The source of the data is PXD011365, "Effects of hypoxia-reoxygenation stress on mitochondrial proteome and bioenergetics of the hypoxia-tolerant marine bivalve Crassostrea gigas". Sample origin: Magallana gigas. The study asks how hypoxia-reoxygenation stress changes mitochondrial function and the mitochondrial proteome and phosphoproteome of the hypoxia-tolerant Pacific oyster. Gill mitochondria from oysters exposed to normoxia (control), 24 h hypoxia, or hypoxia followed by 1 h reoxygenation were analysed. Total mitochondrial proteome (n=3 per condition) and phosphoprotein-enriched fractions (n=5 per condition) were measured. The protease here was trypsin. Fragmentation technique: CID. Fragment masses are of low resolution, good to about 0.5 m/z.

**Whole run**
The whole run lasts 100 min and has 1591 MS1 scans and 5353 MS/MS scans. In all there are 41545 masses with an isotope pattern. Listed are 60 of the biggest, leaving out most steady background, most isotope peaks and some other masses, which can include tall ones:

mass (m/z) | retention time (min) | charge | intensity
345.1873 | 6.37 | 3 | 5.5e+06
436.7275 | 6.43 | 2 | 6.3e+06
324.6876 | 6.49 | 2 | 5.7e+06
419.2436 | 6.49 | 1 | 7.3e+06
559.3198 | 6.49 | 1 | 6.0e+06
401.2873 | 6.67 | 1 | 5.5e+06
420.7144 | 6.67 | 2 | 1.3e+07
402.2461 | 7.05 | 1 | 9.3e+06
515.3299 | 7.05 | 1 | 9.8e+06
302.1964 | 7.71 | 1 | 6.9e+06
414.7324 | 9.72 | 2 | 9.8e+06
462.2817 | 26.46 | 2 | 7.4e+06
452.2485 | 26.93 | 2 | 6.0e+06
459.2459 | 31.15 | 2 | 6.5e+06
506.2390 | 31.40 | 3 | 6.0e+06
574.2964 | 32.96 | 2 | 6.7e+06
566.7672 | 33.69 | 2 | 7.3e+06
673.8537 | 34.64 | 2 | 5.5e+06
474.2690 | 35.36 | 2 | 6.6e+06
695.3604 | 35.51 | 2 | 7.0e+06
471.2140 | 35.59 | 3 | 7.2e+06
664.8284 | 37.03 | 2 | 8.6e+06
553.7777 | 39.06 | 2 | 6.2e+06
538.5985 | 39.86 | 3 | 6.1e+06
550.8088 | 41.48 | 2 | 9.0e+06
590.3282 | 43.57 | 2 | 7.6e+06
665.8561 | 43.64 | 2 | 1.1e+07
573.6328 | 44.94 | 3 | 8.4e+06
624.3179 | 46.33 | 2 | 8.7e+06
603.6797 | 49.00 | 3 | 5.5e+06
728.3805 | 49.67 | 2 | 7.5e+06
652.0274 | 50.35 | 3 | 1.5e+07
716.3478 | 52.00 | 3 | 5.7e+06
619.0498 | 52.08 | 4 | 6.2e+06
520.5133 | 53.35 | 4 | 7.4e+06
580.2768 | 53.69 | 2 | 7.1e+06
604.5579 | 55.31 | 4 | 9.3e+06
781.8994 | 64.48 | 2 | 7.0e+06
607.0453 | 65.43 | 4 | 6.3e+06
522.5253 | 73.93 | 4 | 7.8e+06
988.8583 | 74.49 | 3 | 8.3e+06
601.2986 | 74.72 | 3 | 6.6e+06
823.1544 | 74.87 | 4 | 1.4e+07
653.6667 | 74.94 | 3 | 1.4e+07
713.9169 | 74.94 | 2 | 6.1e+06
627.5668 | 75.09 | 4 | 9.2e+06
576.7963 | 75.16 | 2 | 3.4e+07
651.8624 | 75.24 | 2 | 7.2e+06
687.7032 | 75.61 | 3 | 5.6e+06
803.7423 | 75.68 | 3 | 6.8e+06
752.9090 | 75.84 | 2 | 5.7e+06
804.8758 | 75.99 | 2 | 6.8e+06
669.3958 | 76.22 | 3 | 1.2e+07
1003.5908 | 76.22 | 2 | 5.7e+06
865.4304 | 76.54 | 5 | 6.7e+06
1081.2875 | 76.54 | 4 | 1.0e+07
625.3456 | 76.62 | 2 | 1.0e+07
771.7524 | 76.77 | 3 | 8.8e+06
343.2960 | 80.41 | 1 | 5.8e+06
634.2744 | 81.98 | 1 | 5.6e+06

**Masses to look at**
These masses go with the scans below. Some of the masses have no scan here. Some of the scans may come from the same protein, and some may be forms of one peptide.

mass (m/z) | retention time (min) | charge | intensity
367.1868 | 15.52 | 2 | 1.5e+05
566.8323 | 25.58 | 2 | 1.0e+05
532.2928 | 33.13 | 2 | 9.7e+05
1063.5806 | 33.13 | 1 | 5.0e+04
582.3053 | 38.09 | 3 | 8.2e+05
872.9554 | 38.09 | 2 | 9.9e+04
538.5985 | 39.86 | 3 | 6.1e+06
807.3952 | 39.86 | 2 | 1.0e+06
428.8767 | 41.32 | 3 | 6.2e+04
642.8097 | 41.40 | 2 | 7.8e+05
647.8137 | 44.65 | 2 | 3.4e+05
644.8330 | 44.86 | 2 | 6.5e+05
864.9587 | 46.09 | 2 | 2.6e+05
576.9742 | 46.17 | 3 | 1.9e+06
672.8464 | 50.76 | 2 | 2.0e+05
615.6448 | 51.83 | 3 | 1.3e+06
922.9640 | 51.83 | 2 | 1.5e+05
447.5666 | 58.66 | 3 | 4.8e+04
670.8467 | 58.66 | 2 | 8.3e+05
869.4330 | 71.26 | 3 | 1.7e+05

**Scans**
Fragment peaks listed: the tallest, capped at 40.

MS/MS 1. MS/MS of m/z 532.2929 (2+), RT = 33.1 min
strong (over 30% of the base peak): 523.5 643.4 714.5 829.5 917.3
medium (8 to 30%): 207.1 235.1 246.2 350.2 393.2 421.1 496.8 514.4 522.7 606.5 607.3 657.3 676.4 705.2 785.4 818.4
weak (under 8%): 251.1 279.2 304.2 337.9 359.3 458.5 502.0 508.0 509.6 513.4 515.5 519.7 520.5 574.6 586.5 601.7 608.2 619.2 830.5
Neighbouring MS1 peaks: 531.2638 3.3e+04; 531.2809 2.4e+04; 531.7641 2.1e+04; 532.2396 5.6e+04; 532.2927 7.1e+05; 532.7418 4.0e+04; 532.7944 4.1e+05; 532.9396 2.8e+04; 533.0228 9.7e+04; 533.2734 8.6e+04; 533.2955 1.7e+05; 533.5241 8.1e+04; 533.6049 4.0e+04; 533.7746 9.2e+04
Fragment ions:
- y2, 246.2
- y3, 359.3
- y4, 458.5
- y5, 586.5
- y6, 643.4
- y7, 714.5
- y8, 829.5
- y9++, 496.8
- b2, 235.1
- b3, 350.2
- b4, 421.1
- b7, 705.2
- b8, 818.4
- b9, 917.3
- a2, 207.1
- a4, 393.2
- precursor-H2O++, 523.5
- y8 M+1, 830.5
Proposed sequence: AYDAGQVIVK
Match confidence: confident
Source protein: Calponin-homology (CH) domain-containing protein (A0A8W8IQJ7, Magallana gigas)

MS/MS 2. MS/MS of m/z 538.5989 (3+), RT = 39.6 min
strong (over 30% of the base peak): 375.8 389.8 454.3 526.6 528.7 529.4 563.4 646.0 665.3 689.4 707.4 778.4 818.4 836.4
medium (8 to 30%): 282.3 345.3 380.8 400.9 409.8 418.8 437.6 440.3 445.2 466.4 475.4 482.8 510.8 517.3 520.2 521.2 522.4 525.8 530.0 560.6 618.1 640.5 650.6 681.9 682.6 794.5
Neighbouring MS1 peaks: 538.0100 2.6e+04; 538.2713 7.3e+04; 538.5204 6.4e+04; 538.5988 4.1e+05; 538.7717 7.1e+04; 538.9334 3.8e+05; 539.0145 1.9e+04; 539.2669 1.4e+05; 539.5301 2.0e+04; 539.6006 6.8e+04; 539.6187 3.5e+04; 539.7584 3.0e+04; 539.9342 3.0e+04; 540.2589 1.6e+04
Fragment ions:
- y4, 466.4
- y5, 563.4
- y5++, 282.3
- y7, 707.4
- y8, 836.4
- y8++, 418.8
- y9++, 475.4
- b5, 665.3
- b6, 778.4
- b6++, 389.8
- b7++, 454.3
- b8++, 482.8
- b9++, 526.6
- y7-H2O++, 345.3
- y8-H2O++, 409.8
- b7-H2O++, 445.2
- b9-H2O++, 517.3
Proposed sequence: YRDTEIEGSPFTAK
Match confidence: fairly confident
Source protein: Calponin-homology (CH) domain-containing protein (A0A8W8IQJ7, Magallana gigas)

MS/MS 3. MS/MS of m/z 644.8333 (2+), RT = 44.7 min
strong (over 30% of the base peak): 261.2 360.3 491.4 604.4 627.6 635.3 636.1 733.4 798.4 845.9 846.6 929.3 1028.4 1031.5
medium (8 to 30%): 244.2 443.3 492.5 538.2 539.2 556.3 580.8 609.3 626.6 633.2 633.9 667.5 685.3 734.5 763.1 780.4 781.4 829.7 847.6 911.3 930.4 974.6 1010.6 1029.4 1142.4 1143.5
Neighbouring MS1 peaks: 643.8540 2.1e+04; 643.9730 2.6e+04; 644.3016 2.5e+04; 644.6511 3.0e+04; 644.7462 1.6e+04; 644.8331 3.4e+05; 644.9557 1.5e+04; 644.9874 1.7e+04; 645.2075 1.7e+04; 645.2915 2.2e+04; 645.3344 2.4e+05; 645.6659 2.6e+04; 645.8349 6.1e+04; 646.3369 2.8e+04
Fragment ions:
- y2, 261.2
- y3, 360.3
- y4, 491.4
- y5, 604.4
- y6, 733.4
- y7, 846.6
- y8, 974.6
- y9, 1031.5
- y10++, 580.8
- y11++, 609.3
- b5, 443.3
- b6, 556.3
- b7, 685.3
- b8, 798.4
- b9, 929.3
- b10, 1028.4
- b11, 1142.4
- y2-NH3, 244.2
- b6-H2O, 538.2
- b6-NH3, 539.2
- b7-H2O, 667.5
- b8-H2O, 780.4
- b9-H2O, 911.3
- b10-H2O, 1010.6
- precursor-H2O++, 636.1
- y4 M+1, 492.5
- y6 M+1, 734.5
- y7 M+1, 847.6
- b9 M+1, 930.4
- b10 M+1, 1029.4
- b11 M+1, 1143.5
Proposed sequence: AGEGQLEIMVNK
Match confidence: confident
Source protein: Calponin-homology (CH) domain-containing protein (A0A8W8IQJ7, Magallana gigas)

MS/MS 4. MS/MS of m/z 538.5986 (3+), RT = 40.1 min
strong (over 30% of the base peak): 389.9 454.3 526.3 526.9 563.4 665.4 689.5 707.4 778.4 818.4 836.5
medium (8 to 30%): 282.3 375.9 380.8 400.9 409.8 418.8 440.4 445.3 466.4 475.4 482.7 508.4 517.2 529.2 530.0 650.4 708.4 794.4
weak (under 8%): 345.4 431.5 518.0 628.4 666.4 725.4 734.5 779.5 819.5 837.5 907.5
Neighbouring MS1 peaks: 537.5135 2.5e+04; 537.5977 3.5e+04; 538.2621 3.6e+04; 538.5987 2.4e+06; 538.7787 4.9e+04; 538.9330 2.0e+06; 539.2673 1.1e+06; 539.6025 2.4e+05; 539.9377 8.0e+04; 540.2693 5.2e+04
Same precursor as scan 2. The peaks in common include that scan's b9++, y4, y5, y5++, y7, y8, y8++ and y9++.
Fragment ions:
- y4, 466.4
- y5, 563.4
- y5++, 282.3
- y6, 650.4
- y7, 707.4
- y8, 836.5
- y8++, 418.8
- y9++, 475.4
- b5, 665.4
- b6, 778.4
- b6++, 389.9
- b7, 907.5
- b7++, 454.3
- b8++, 482.7
- b9++, 526.3
- b13++, 734.5
- y7-H2O++, 345.4
- y8-H2O++, 409.8
- b7-H2O++, 445.3
- b9-H2O++, 517.2
- b13-H2O++, 725.4
- b5 M+1, 666.4
- y7 M+1, 708.4
- b6 M+1, 779.5
- y8 M+1, 837.5
Proposed sequence: YRDTEIEGSPFTAK
Match confidence: confident
Source protein: Calponin-homology (CH) domain-containing protein (A0A8W8IQJ7, Magallana gigas)

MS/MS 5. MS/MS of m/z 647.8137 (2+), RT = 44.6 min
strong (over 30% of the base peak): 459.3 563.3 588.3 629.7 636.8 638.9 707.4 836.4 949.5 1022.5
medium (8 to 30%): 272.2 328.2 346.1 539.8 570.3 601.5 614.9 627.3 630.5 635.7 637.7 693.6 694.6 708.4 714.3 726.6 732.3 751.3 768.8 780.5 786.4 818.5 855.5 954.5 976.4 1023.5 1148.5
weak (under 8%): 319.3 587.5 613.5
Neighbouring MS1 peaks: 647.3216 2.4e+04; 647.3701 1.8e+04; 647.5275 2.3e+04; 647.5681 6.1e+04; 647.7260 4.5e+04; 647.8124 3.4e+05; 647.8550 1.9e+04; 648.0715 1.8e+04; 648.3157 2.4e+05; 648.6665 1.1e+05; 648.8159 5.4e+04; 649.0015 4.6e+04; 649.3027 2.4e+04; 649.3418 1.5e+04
Against scan 4, this peptide measures about 319.16 Da lighter. Recurring here: scan 4's y5, y7 and y8. Shifted by that mass: scan 4's b5 to 346.1 (b3 here), b6 to 459.3 (b4 here), b7 to 588.3 (b5 here).
Fragment ions:
- y3, 319.3
- y5, 563.3
- y7, 707.4
- y8, 836.4
- y9, 949.5
- y10++, 539.8
- b3, 346.1
- b4, 459.3
- b5, 588.3
- b7, 732.3
- b9, 976.4
- b11, 1148.5
- y8-H2O, 818.5
- b3-H2O, 328.2
- b5-H2O, 570.3
- b6-H2O, 627.3
- b7-H2O, 714.3
- precursor-H2O++, 638.9
- y7 M+1, 708.4
Proposed sequence: DTEIEGSPFTAK
Match confidence: confident
Source protein: Calponin-homology (CH) domain-containing protein (A0A8W8IQJ7, Magallana gigas)

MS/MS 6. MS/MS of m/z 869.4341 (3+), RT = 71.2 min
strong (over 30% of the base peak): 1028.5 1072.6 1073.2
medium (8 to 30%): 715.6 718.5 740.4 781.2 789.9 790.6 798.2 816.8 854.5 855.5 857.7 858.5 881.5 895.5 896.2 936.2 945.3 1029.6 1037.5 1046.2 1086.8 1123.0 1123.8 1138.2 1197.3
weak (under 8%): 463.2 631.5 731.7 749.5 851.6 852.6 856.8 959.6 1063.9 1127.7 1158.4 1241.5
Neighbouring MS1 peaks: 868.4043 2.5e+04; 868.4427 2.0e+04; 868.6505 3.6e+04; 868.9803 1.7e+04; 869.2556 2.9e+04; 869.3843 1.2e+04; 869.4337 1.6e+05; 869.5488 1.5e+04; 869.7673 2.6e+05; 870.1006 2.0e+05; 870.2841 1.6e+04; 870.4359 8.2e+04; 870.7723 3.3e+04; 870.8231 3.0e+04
Fragment ions:
- y5, 631.5
- y6, 718.5
- y7, 881.5
- y8, 1028.5
- y9, 1127.7
- y10, 1241.5
- y13++, 816.8
- y15++, 895.5
- y17++, 959.6
- y19++, 1072.6
- y19+++, 715.6
- y20++, 1123.0
- y21+++, 798.2
- b4, 463.2
- b14++, 740.4
- b15++, 789.9
- b17++, 945.3
- b19++, 1046.2
- b16-H2O++, 854.5
- b17-H2O++, 936.2
- y8 M+1, 1029.6
Proposed sequence: VDFTPEGAGTYKVNVFYSDIEVR
Match confidence: confident
Source protein: Calponin-homology (CH) domain-containing protein (A0A8W8IQJ7, Magallana gigas)

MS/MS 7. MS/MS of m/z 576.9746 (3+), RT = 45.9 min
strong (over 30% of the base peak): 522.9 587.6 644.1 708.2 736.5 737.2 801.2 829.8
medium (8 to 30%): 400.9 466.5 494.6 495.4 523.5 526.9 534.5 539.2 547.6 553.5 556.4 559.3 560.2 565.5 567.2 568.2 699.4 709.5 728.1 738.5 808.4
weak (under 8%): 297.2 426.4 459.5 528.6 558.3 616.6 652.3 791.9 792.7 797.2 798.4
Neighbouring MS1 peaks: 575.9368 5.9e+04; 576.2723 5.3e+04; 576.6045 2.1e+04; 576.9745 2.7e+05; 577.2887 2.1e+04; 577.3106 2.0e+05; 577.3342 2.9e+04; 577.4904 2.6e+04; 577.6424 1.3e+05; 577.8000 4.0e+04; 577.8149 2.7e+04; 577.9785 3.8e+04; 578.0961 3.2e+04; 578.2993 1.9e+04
Relative to scan 3, the neutral mass is about 440.25 Da heavier. Recurring here: scan 3's b6. Moved by the same mass, divided by the ion's charge: that scan's y10++ to 801.2 (y14++ here), y11++ to 829.8 (y15++ here).
Fragment ions:
- y4, 459.5
- y7++, 400.9
- y8++, 466.5
- y9++, 522.9
- y11++, 644.1
- y12++, 708.2
- y13++, 736.5
- y14++, 801.2
- y14+++, 534.5
- y15++, 829.8
- y15+++, 553.5
- b6, 556.4
- y14-H2O++, 791.9
- b4-H2O, 297.2
- b6-NH3, 539.2
- y10++ or y5, 587.6
Proposed sequence: AGEGQLEIMVNKGNIR
Match confidence: confident
Source protein: Calponin-homology (CH) domain-containing protein (A0A8W8IQJ7, Magallana gigas)

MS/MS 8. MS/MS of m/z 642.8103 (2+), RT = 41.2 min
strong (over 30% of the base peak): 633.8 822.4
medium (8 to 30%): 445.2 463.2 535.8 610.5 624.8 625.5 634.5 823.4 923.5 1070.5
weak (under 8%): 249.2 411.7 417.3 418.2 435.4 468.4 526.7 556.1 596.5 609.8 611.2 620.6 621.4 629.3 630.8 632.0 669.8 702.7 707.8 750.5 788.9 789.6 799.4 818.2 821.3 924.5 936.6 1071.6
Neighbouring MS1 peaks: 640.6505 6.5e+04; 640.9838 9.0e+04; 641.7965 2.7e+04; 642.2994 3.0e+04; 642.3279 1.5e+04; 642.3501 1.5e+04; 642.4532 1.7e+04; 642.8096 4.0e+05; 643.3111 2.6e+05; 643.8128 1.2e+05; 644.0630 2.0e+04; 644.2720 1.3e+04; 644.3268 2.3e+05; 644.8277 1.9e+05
Fragment ions:
- y4, 468.4
- y6, 596.5
- y8, 822.4
- y8++, 411.7
- y9, 923.5
- y10, 1070.5
- y10++, 535.8
- b4, 463.2
- b4-H2O, 445.2
- b8-H2O, 799.4
- a4, 435.4
- precursor-H2O++, 633.8
- y8 M+1, 823.4
- y9 M+1, 924.5
- y10 M+1, 1071.6
Proposed sequence: VDFTPEGAGTYK
Match confidence: fairly confident
Source protein: Calponin-homology (CH) domain-containing protein (A0A8W8IQJ7, Magallana gigas)

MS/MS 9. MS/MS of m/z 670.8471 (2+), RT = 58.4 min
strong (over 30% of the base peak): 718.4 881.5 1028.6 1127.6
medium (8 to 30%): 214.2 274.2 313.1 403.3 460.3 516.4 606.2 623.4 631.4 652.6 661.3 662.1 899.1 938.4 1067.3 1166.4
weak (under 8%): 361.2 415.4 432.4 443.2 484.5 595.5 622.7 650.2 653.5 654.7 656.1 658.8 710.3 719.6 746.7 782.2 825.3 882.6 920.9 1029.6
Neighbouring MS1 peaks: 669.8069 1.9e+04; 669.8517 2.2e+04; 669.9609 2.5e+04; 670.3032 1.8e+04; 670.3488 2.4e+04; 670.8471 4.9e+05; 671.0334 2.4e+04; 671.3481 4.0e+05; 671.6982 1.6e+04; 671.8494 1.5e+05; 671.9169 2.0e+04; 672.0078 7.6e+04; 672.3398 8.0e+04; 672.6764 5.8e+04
Against scan 6, the neutral mass is about 1265.60 Da lighter. Shared peaks include that scan's y5, y6, y7, y8 and y9.
Fragment ions:
- y2, 274.2
- y3, 403.3
- y4, 516.4
- y5, 631.4
- y6, 718.4
- y7, 881.5
- y8, 1028.6
- y9, 1127.6
- b2, 214.2
- b3, 313.1
- b4, 460.3
- b5, 623.4
- b6, 710.3
- b7, 825.3
- b8, 938.4
- b4-NH3, 443.2
- b5-NH3, 606.2
- precursor-H2O++, 662.1
- y6 M+1, 719.6
- y7 M+1, 882.6
- y8 M+1, 1029.6
Proposed sequence: VNVFYSDIEVR
Match confidence: confident
Source protein: Calponin-homology (CH) domain-containing protein (A0A8W8IQJ7, Magallana gigas)

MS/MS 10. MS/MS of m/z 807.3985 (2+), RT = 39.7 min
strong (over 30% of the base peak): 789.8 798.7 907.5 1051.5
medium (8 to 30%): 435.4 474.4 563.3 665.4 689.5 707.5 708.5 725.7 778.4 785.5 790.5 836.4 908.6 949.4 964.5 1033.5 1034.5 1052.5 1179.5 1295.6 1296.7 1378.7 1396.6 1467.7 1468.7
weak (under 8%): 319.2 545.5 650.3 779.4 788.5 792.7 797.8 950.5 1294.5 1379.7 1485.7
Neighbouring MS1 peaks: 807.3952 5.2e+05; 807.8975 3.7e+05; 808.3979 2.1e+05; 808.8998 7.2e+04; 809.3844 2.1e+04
The same neutral mass as scan 2, in a different charge state and at about the same time. Shared peaks include that scan's b5, b6, y5, y7 and y8.
Fragment ions:
- y3, 319.2
- y5, 563.3
- y6, 650.3
- y7, 707.5
- y8, 836.4
- y9, 949.4
- y11, 1179.5
- y12, 1294.5
- b3, 435.4
- b5, 665.4
- b6, 778.4
- b7, 907.5
- b8, 964.5
- b9, 1051.5
- b11, 1295.6
- b12, 1396.6
- b13, 1467.7
- y5-H2O, 545.5
- b9-H2O, 1033.5
- b12-H2O, 1378.7
- precursor-H2O++, 798.7
- y7 M+1, 708.5
- b6 M+1, 779.4
- b7 M+1, 908.6
- y9 M+1, 950.5
- b9 M+1, 1052.5
- b11 M+1, 1296.7
- b13 M+1, 1468.7
Proposed sequence: YRDTEIEGSPFTAK
Match confidence: confident
Source protein: Calponin-homology (CH) domain-containing protein (A0A8W8IQJ7, Magallana gigas)

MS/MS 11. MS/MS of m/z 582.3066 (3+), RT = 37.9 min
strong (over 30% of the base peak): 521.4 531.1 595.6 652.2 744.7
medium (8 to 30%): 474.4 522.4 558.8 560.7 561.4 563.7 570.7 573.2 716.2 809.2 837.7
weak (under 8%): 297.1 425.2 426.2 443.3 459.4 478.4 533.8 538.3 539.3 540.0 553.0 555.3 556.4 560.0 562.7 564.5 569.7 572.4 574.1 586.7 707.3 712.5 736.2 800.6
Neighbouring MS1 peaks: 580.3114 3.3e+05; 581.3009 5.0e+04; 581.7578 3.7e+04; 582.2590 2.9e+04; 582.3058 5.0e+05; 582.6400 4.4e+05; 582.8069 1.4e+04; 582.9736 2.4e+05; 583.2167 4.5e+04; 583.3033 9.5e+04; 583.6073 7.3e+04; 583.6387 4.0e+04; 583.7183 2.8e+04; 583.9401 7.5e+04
Compared with scan 7, this peptide measures about 16.00 Da heavier. Recurring here: scan 7's y4. Shifted by that mass, divided by the ion's charge: that scan's y8++ to 474.4, y9++ to 531.1, y11++ to 652.2, y12++ to 716.2, y13++ to 744.7.
Fragment ions:
- y4, 459.4
- y8++, 474.4
- y9++, 531.1
- y10++, 595.6
- y11++, 652.2
- y12++, 716.2
- y13++, 744.7
- y14++, 809.2
- y15++, 837.7
- y15+++, 558.8
- b5, 443.3
- b4-H2O, 297.1
- b5-H2O, 425.2
- b5-NH3, 426.2
- b6-H2O, 538.3
- b6-NH3, 539.3
- b11-H2O++, 570.7
Proposed sequence: AGEGQLEIM[Oxidation]VNKGNIR
Match confidence: confident
Source protein: Calponin-homology (CH) domain-containing protein (A0A8W8IQJ7, Magallana gigas)

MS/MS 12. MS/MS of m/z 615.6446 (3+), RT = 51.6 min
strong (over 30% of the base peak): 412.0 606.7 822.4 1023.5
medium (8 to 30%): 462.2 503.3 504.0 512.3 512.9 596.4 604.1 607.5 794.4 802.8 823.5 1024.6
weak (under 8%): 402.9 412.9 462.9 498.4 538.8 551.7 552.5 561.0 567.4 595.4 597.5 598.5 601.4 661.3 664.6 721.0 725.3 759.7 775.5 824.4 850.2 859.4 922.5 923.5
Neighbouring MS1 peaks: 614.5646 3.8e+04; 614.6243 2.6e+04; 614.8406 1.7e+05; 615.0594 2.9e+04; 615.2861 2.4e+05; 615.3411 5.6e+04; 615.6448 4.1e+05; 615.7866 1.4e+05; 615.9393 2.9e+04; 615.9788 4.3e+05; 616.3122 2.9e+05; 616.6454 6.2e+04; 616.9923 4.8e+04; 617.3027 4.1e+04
Against scan 8, this peptide measures about 560.31 Da heavier. The peaks in common include that scan's y6, y8, y8++ and y9. Shifted by that mass: that scan's b4 to 1023.5 (b9 here).
Fragment ions:
- y6, 596.4
- y7, 725.3
- y8, 822.4
- y8++, 412.0
- y9, 923.5
- y9++, 462.2
- y13++, 721.0
- y14++, 802.8
- b7, 775.5
- b8, 922.5
- b9, 1023.5
- b9++, 512.3
- b10++, 561.0
- b9-H2O++, 503.3
- y8 M+1, 823.5
- b9 M+1, 1024.6
Proposed sequence: AGLYRVDFTPEGAGTYK
Match confidence: confident
Source protein: Calponin-homology (CH) domain-containing protein (A0A8W8IQJ7, Magallana gigas)

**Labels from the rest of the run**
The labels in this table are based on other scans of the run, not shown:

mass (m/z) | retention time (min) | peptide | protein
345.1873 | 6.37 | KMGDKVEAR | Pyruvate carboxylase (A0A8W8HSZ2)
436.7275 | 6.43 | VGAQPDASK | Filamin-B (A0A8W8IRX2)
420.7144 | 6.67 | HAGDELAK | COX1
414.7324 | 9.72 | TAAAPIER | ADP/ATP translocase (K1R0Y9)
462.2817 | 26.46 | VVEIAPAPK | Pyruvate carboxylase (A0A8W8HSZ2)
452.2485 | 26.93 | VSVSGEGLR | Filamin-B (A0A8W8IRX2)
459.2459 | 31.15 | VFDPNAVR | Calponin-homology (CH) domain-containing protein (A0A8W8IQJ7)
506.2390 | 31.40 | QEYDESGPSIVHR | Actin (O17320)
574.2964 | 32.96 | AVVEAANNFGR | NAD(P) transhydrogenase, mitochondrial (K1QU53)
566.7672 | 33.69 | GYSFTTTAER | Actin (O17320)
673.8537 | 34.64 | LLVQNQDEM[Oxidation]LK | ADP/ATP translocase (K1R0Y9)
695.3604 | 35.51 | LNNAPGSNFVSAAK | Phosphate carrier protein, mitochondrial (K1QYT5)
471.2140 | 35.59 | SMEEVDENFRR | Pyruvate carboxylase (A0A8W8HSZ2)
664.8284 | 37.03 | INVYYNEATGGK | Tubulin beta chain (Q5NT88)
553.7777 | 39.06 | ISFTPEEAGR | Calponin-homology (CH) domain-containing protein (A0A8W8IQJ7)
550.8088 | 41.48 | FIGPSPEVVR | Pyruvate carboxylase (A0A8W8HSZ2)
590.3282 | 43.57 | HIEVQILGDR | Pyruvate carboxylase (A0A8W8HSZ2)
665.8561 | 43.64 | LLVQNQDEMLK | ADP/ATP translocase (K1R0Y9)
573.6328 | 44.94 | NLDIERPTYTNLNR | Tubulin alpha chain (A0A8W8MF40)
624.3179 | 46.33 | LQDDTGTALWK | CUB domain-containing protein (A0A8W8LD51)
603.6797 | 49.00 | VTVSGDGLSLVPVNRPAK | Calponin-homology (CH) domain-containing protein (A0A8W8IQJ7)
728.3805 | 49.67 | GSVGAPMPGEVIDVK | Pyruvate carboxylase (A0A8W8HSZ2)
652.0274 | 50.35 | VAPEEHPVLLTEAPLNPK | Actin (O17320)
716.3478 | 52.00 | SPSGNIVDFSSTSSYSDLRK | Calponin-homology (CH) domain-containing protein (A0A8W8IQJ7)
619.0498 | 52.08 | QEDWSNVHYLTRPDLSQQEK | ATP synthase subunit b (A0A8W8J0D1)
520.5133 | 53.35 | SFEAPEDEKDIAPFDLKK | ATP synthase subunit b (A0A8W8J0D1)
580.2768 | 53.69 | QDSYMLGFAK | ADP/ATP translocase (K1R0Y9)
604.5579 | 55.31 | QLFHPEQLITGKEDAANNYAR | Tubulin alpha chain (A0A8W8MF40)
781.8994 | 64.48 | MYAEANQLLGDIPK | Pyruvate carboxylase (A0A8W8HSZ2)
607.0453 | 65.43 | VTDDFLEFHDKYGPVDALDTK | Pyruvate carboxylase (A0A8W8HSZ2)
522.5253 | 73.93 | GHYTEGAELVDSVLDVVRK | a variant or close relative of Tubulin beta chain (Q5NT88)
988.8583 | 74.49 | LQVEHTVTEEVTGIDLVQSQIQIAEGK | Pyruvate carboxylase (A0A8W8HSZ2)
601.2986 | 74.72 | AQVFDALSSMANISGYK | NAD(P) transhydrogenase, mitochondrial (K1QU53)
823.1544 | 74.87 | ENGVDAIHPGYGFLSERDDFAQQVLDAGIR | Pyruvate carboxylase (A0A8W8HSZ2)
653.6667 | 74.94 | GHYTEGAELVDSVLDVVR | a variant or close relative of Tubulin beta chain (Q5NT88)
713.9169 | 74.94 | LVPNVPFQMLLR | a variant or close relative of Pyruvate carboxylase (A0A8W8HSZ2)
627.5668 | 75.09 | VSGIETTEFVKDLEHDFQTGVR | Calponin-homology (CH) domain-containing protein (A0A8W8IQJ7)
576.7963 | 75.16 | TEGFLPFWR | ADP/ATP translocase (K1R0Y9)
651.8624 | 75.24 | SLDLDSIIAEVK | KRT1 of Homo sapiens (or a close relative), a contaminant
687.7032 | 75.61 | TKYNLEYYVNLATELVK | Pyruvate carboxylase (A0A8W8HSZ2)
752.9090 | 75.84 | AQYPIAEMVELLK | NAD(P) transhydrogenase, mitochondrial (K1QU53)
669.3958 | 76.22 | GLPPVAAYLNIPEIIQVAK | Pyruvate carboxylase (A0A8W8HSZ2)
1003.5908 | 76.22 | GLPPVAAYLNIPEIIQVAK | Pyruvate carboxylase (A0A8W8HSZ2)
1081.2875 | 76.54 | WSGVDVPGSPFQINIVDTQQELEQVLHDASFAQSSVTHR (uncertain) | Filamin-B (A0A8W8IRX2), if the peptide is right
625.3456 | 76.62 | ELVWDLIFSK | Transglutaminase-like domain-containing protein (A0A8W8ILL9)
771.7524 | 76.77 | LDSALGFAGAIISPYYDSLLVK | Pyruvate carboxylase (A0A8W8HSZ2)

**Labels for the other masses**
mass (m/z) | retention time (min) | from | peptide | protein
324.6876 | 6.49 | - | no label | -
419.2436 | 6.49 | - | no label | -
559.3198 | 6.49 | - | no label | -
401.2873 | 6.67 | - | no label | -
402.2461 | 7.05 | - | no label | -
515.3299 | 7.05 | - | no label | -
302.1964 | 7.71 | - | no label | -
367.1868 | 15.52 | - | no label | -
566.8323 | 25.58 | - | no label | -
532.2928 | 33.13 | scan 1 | AYDAGQVIVK | Calponin-homology (CH) domain-containing protein (A0A8W8IQJ7)
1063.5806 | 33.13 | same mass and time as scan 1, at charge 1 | AYDAGQVIVK | Calponin-homology (CH) domain-containing protein (A0A8W8IQJ7)
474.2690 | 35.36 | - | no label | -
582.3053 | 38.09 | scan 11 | AGEGQLEIM[Oxidation]VNKGNIR | Calponin-homology (CH) domain-containing protein (A0A8W8IQJ7)
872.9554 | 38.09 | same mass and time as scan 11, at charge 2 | AGEGQLEIM[Oxidation]VNKGNIR | Calponin-homology (CH) domain-containing protein (A0A8W8IQJ7)
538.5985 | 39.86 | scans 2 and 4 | YRDTEIEGSPFTAK | Calponin-homology (CH) domain-containing protein (A0A8W8IQJ7)
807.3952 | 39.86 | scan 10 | YRDTEIEGSPFTAK | Calponin-homology (CH) domain-containing protein (A0A8W8IQJ7)
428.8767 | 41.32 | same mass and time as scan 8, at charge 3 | VDFTPEGAGTYK | Calponin-homology (CH) domain-containing protein (A0A8W8IQJ7)
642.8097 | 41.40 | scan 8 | VDFTPEGAGTYK | Calponin-homology (CH) domain-containing protein (A0A8W8IQJ7)
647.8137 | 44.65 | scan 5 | DTEIEGSPFTAK | Calponin-homology (CH) domain-containing protein (A0A8W8IQJ7)
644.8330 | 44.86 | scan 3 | AGEGQLEIMVNK | Calponin-homology (CH) domain-containing protein (A0A8W8IQJ7)
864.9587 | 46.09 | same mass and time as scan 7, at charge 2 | AGEGQLEIMVNKGNIR | Calponin-homology (CH) domain-containing protein (A0A8W8IQJ7)
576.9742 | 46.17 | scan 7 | AGEGQLEIMVNKGNIR | Calponin-homology (CH) domain-containing protein (A0A8W8IQJ7)
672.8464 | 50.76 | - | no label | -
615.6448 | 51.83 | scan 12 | AGLYRVDFTPEGAGTYK | Calponin-homology (CH) domain-containing protein (A0A8W8IQJ7)
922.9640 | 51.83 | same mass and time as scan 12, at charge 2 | AGLYRVDFTPEGAGTYK | Calponin-homology (CH) domain-containing protein (A0A8W8IQJ7)
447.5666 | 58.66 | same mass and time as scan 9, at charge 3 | VNVFYSDIEVR | Calponin-homology (CH) domain-containing protein (A0A8W8IQJ7)
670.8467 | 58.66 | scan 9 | VNVFYSDIEVR | Calponin-homology (CH) domain-containing protein (A0A8W8IQJ7)
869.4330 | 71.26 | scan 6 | VDFTPEGAGTYKVNVFYSDIEVR | Calponin-homology (CH) domain-containing protein (A0A8W8IQJ7)
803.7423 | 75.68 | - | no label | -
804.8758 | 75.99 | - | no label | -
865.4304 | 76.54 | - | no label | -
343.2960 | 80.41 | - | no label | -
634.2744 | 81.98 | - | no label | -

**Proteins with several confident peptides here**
- Scans 1, 2, 3, 4, 5, 6, 7, 8, 9, 10, 11 and 12: 9 peptides of Calponin-homology (CH) domain-containing protein (A0A8W8IQJ7, Magallana gigas). These scans cover residues 581-608, 708-717, 873-886 and 916-931 of its 1542 residues.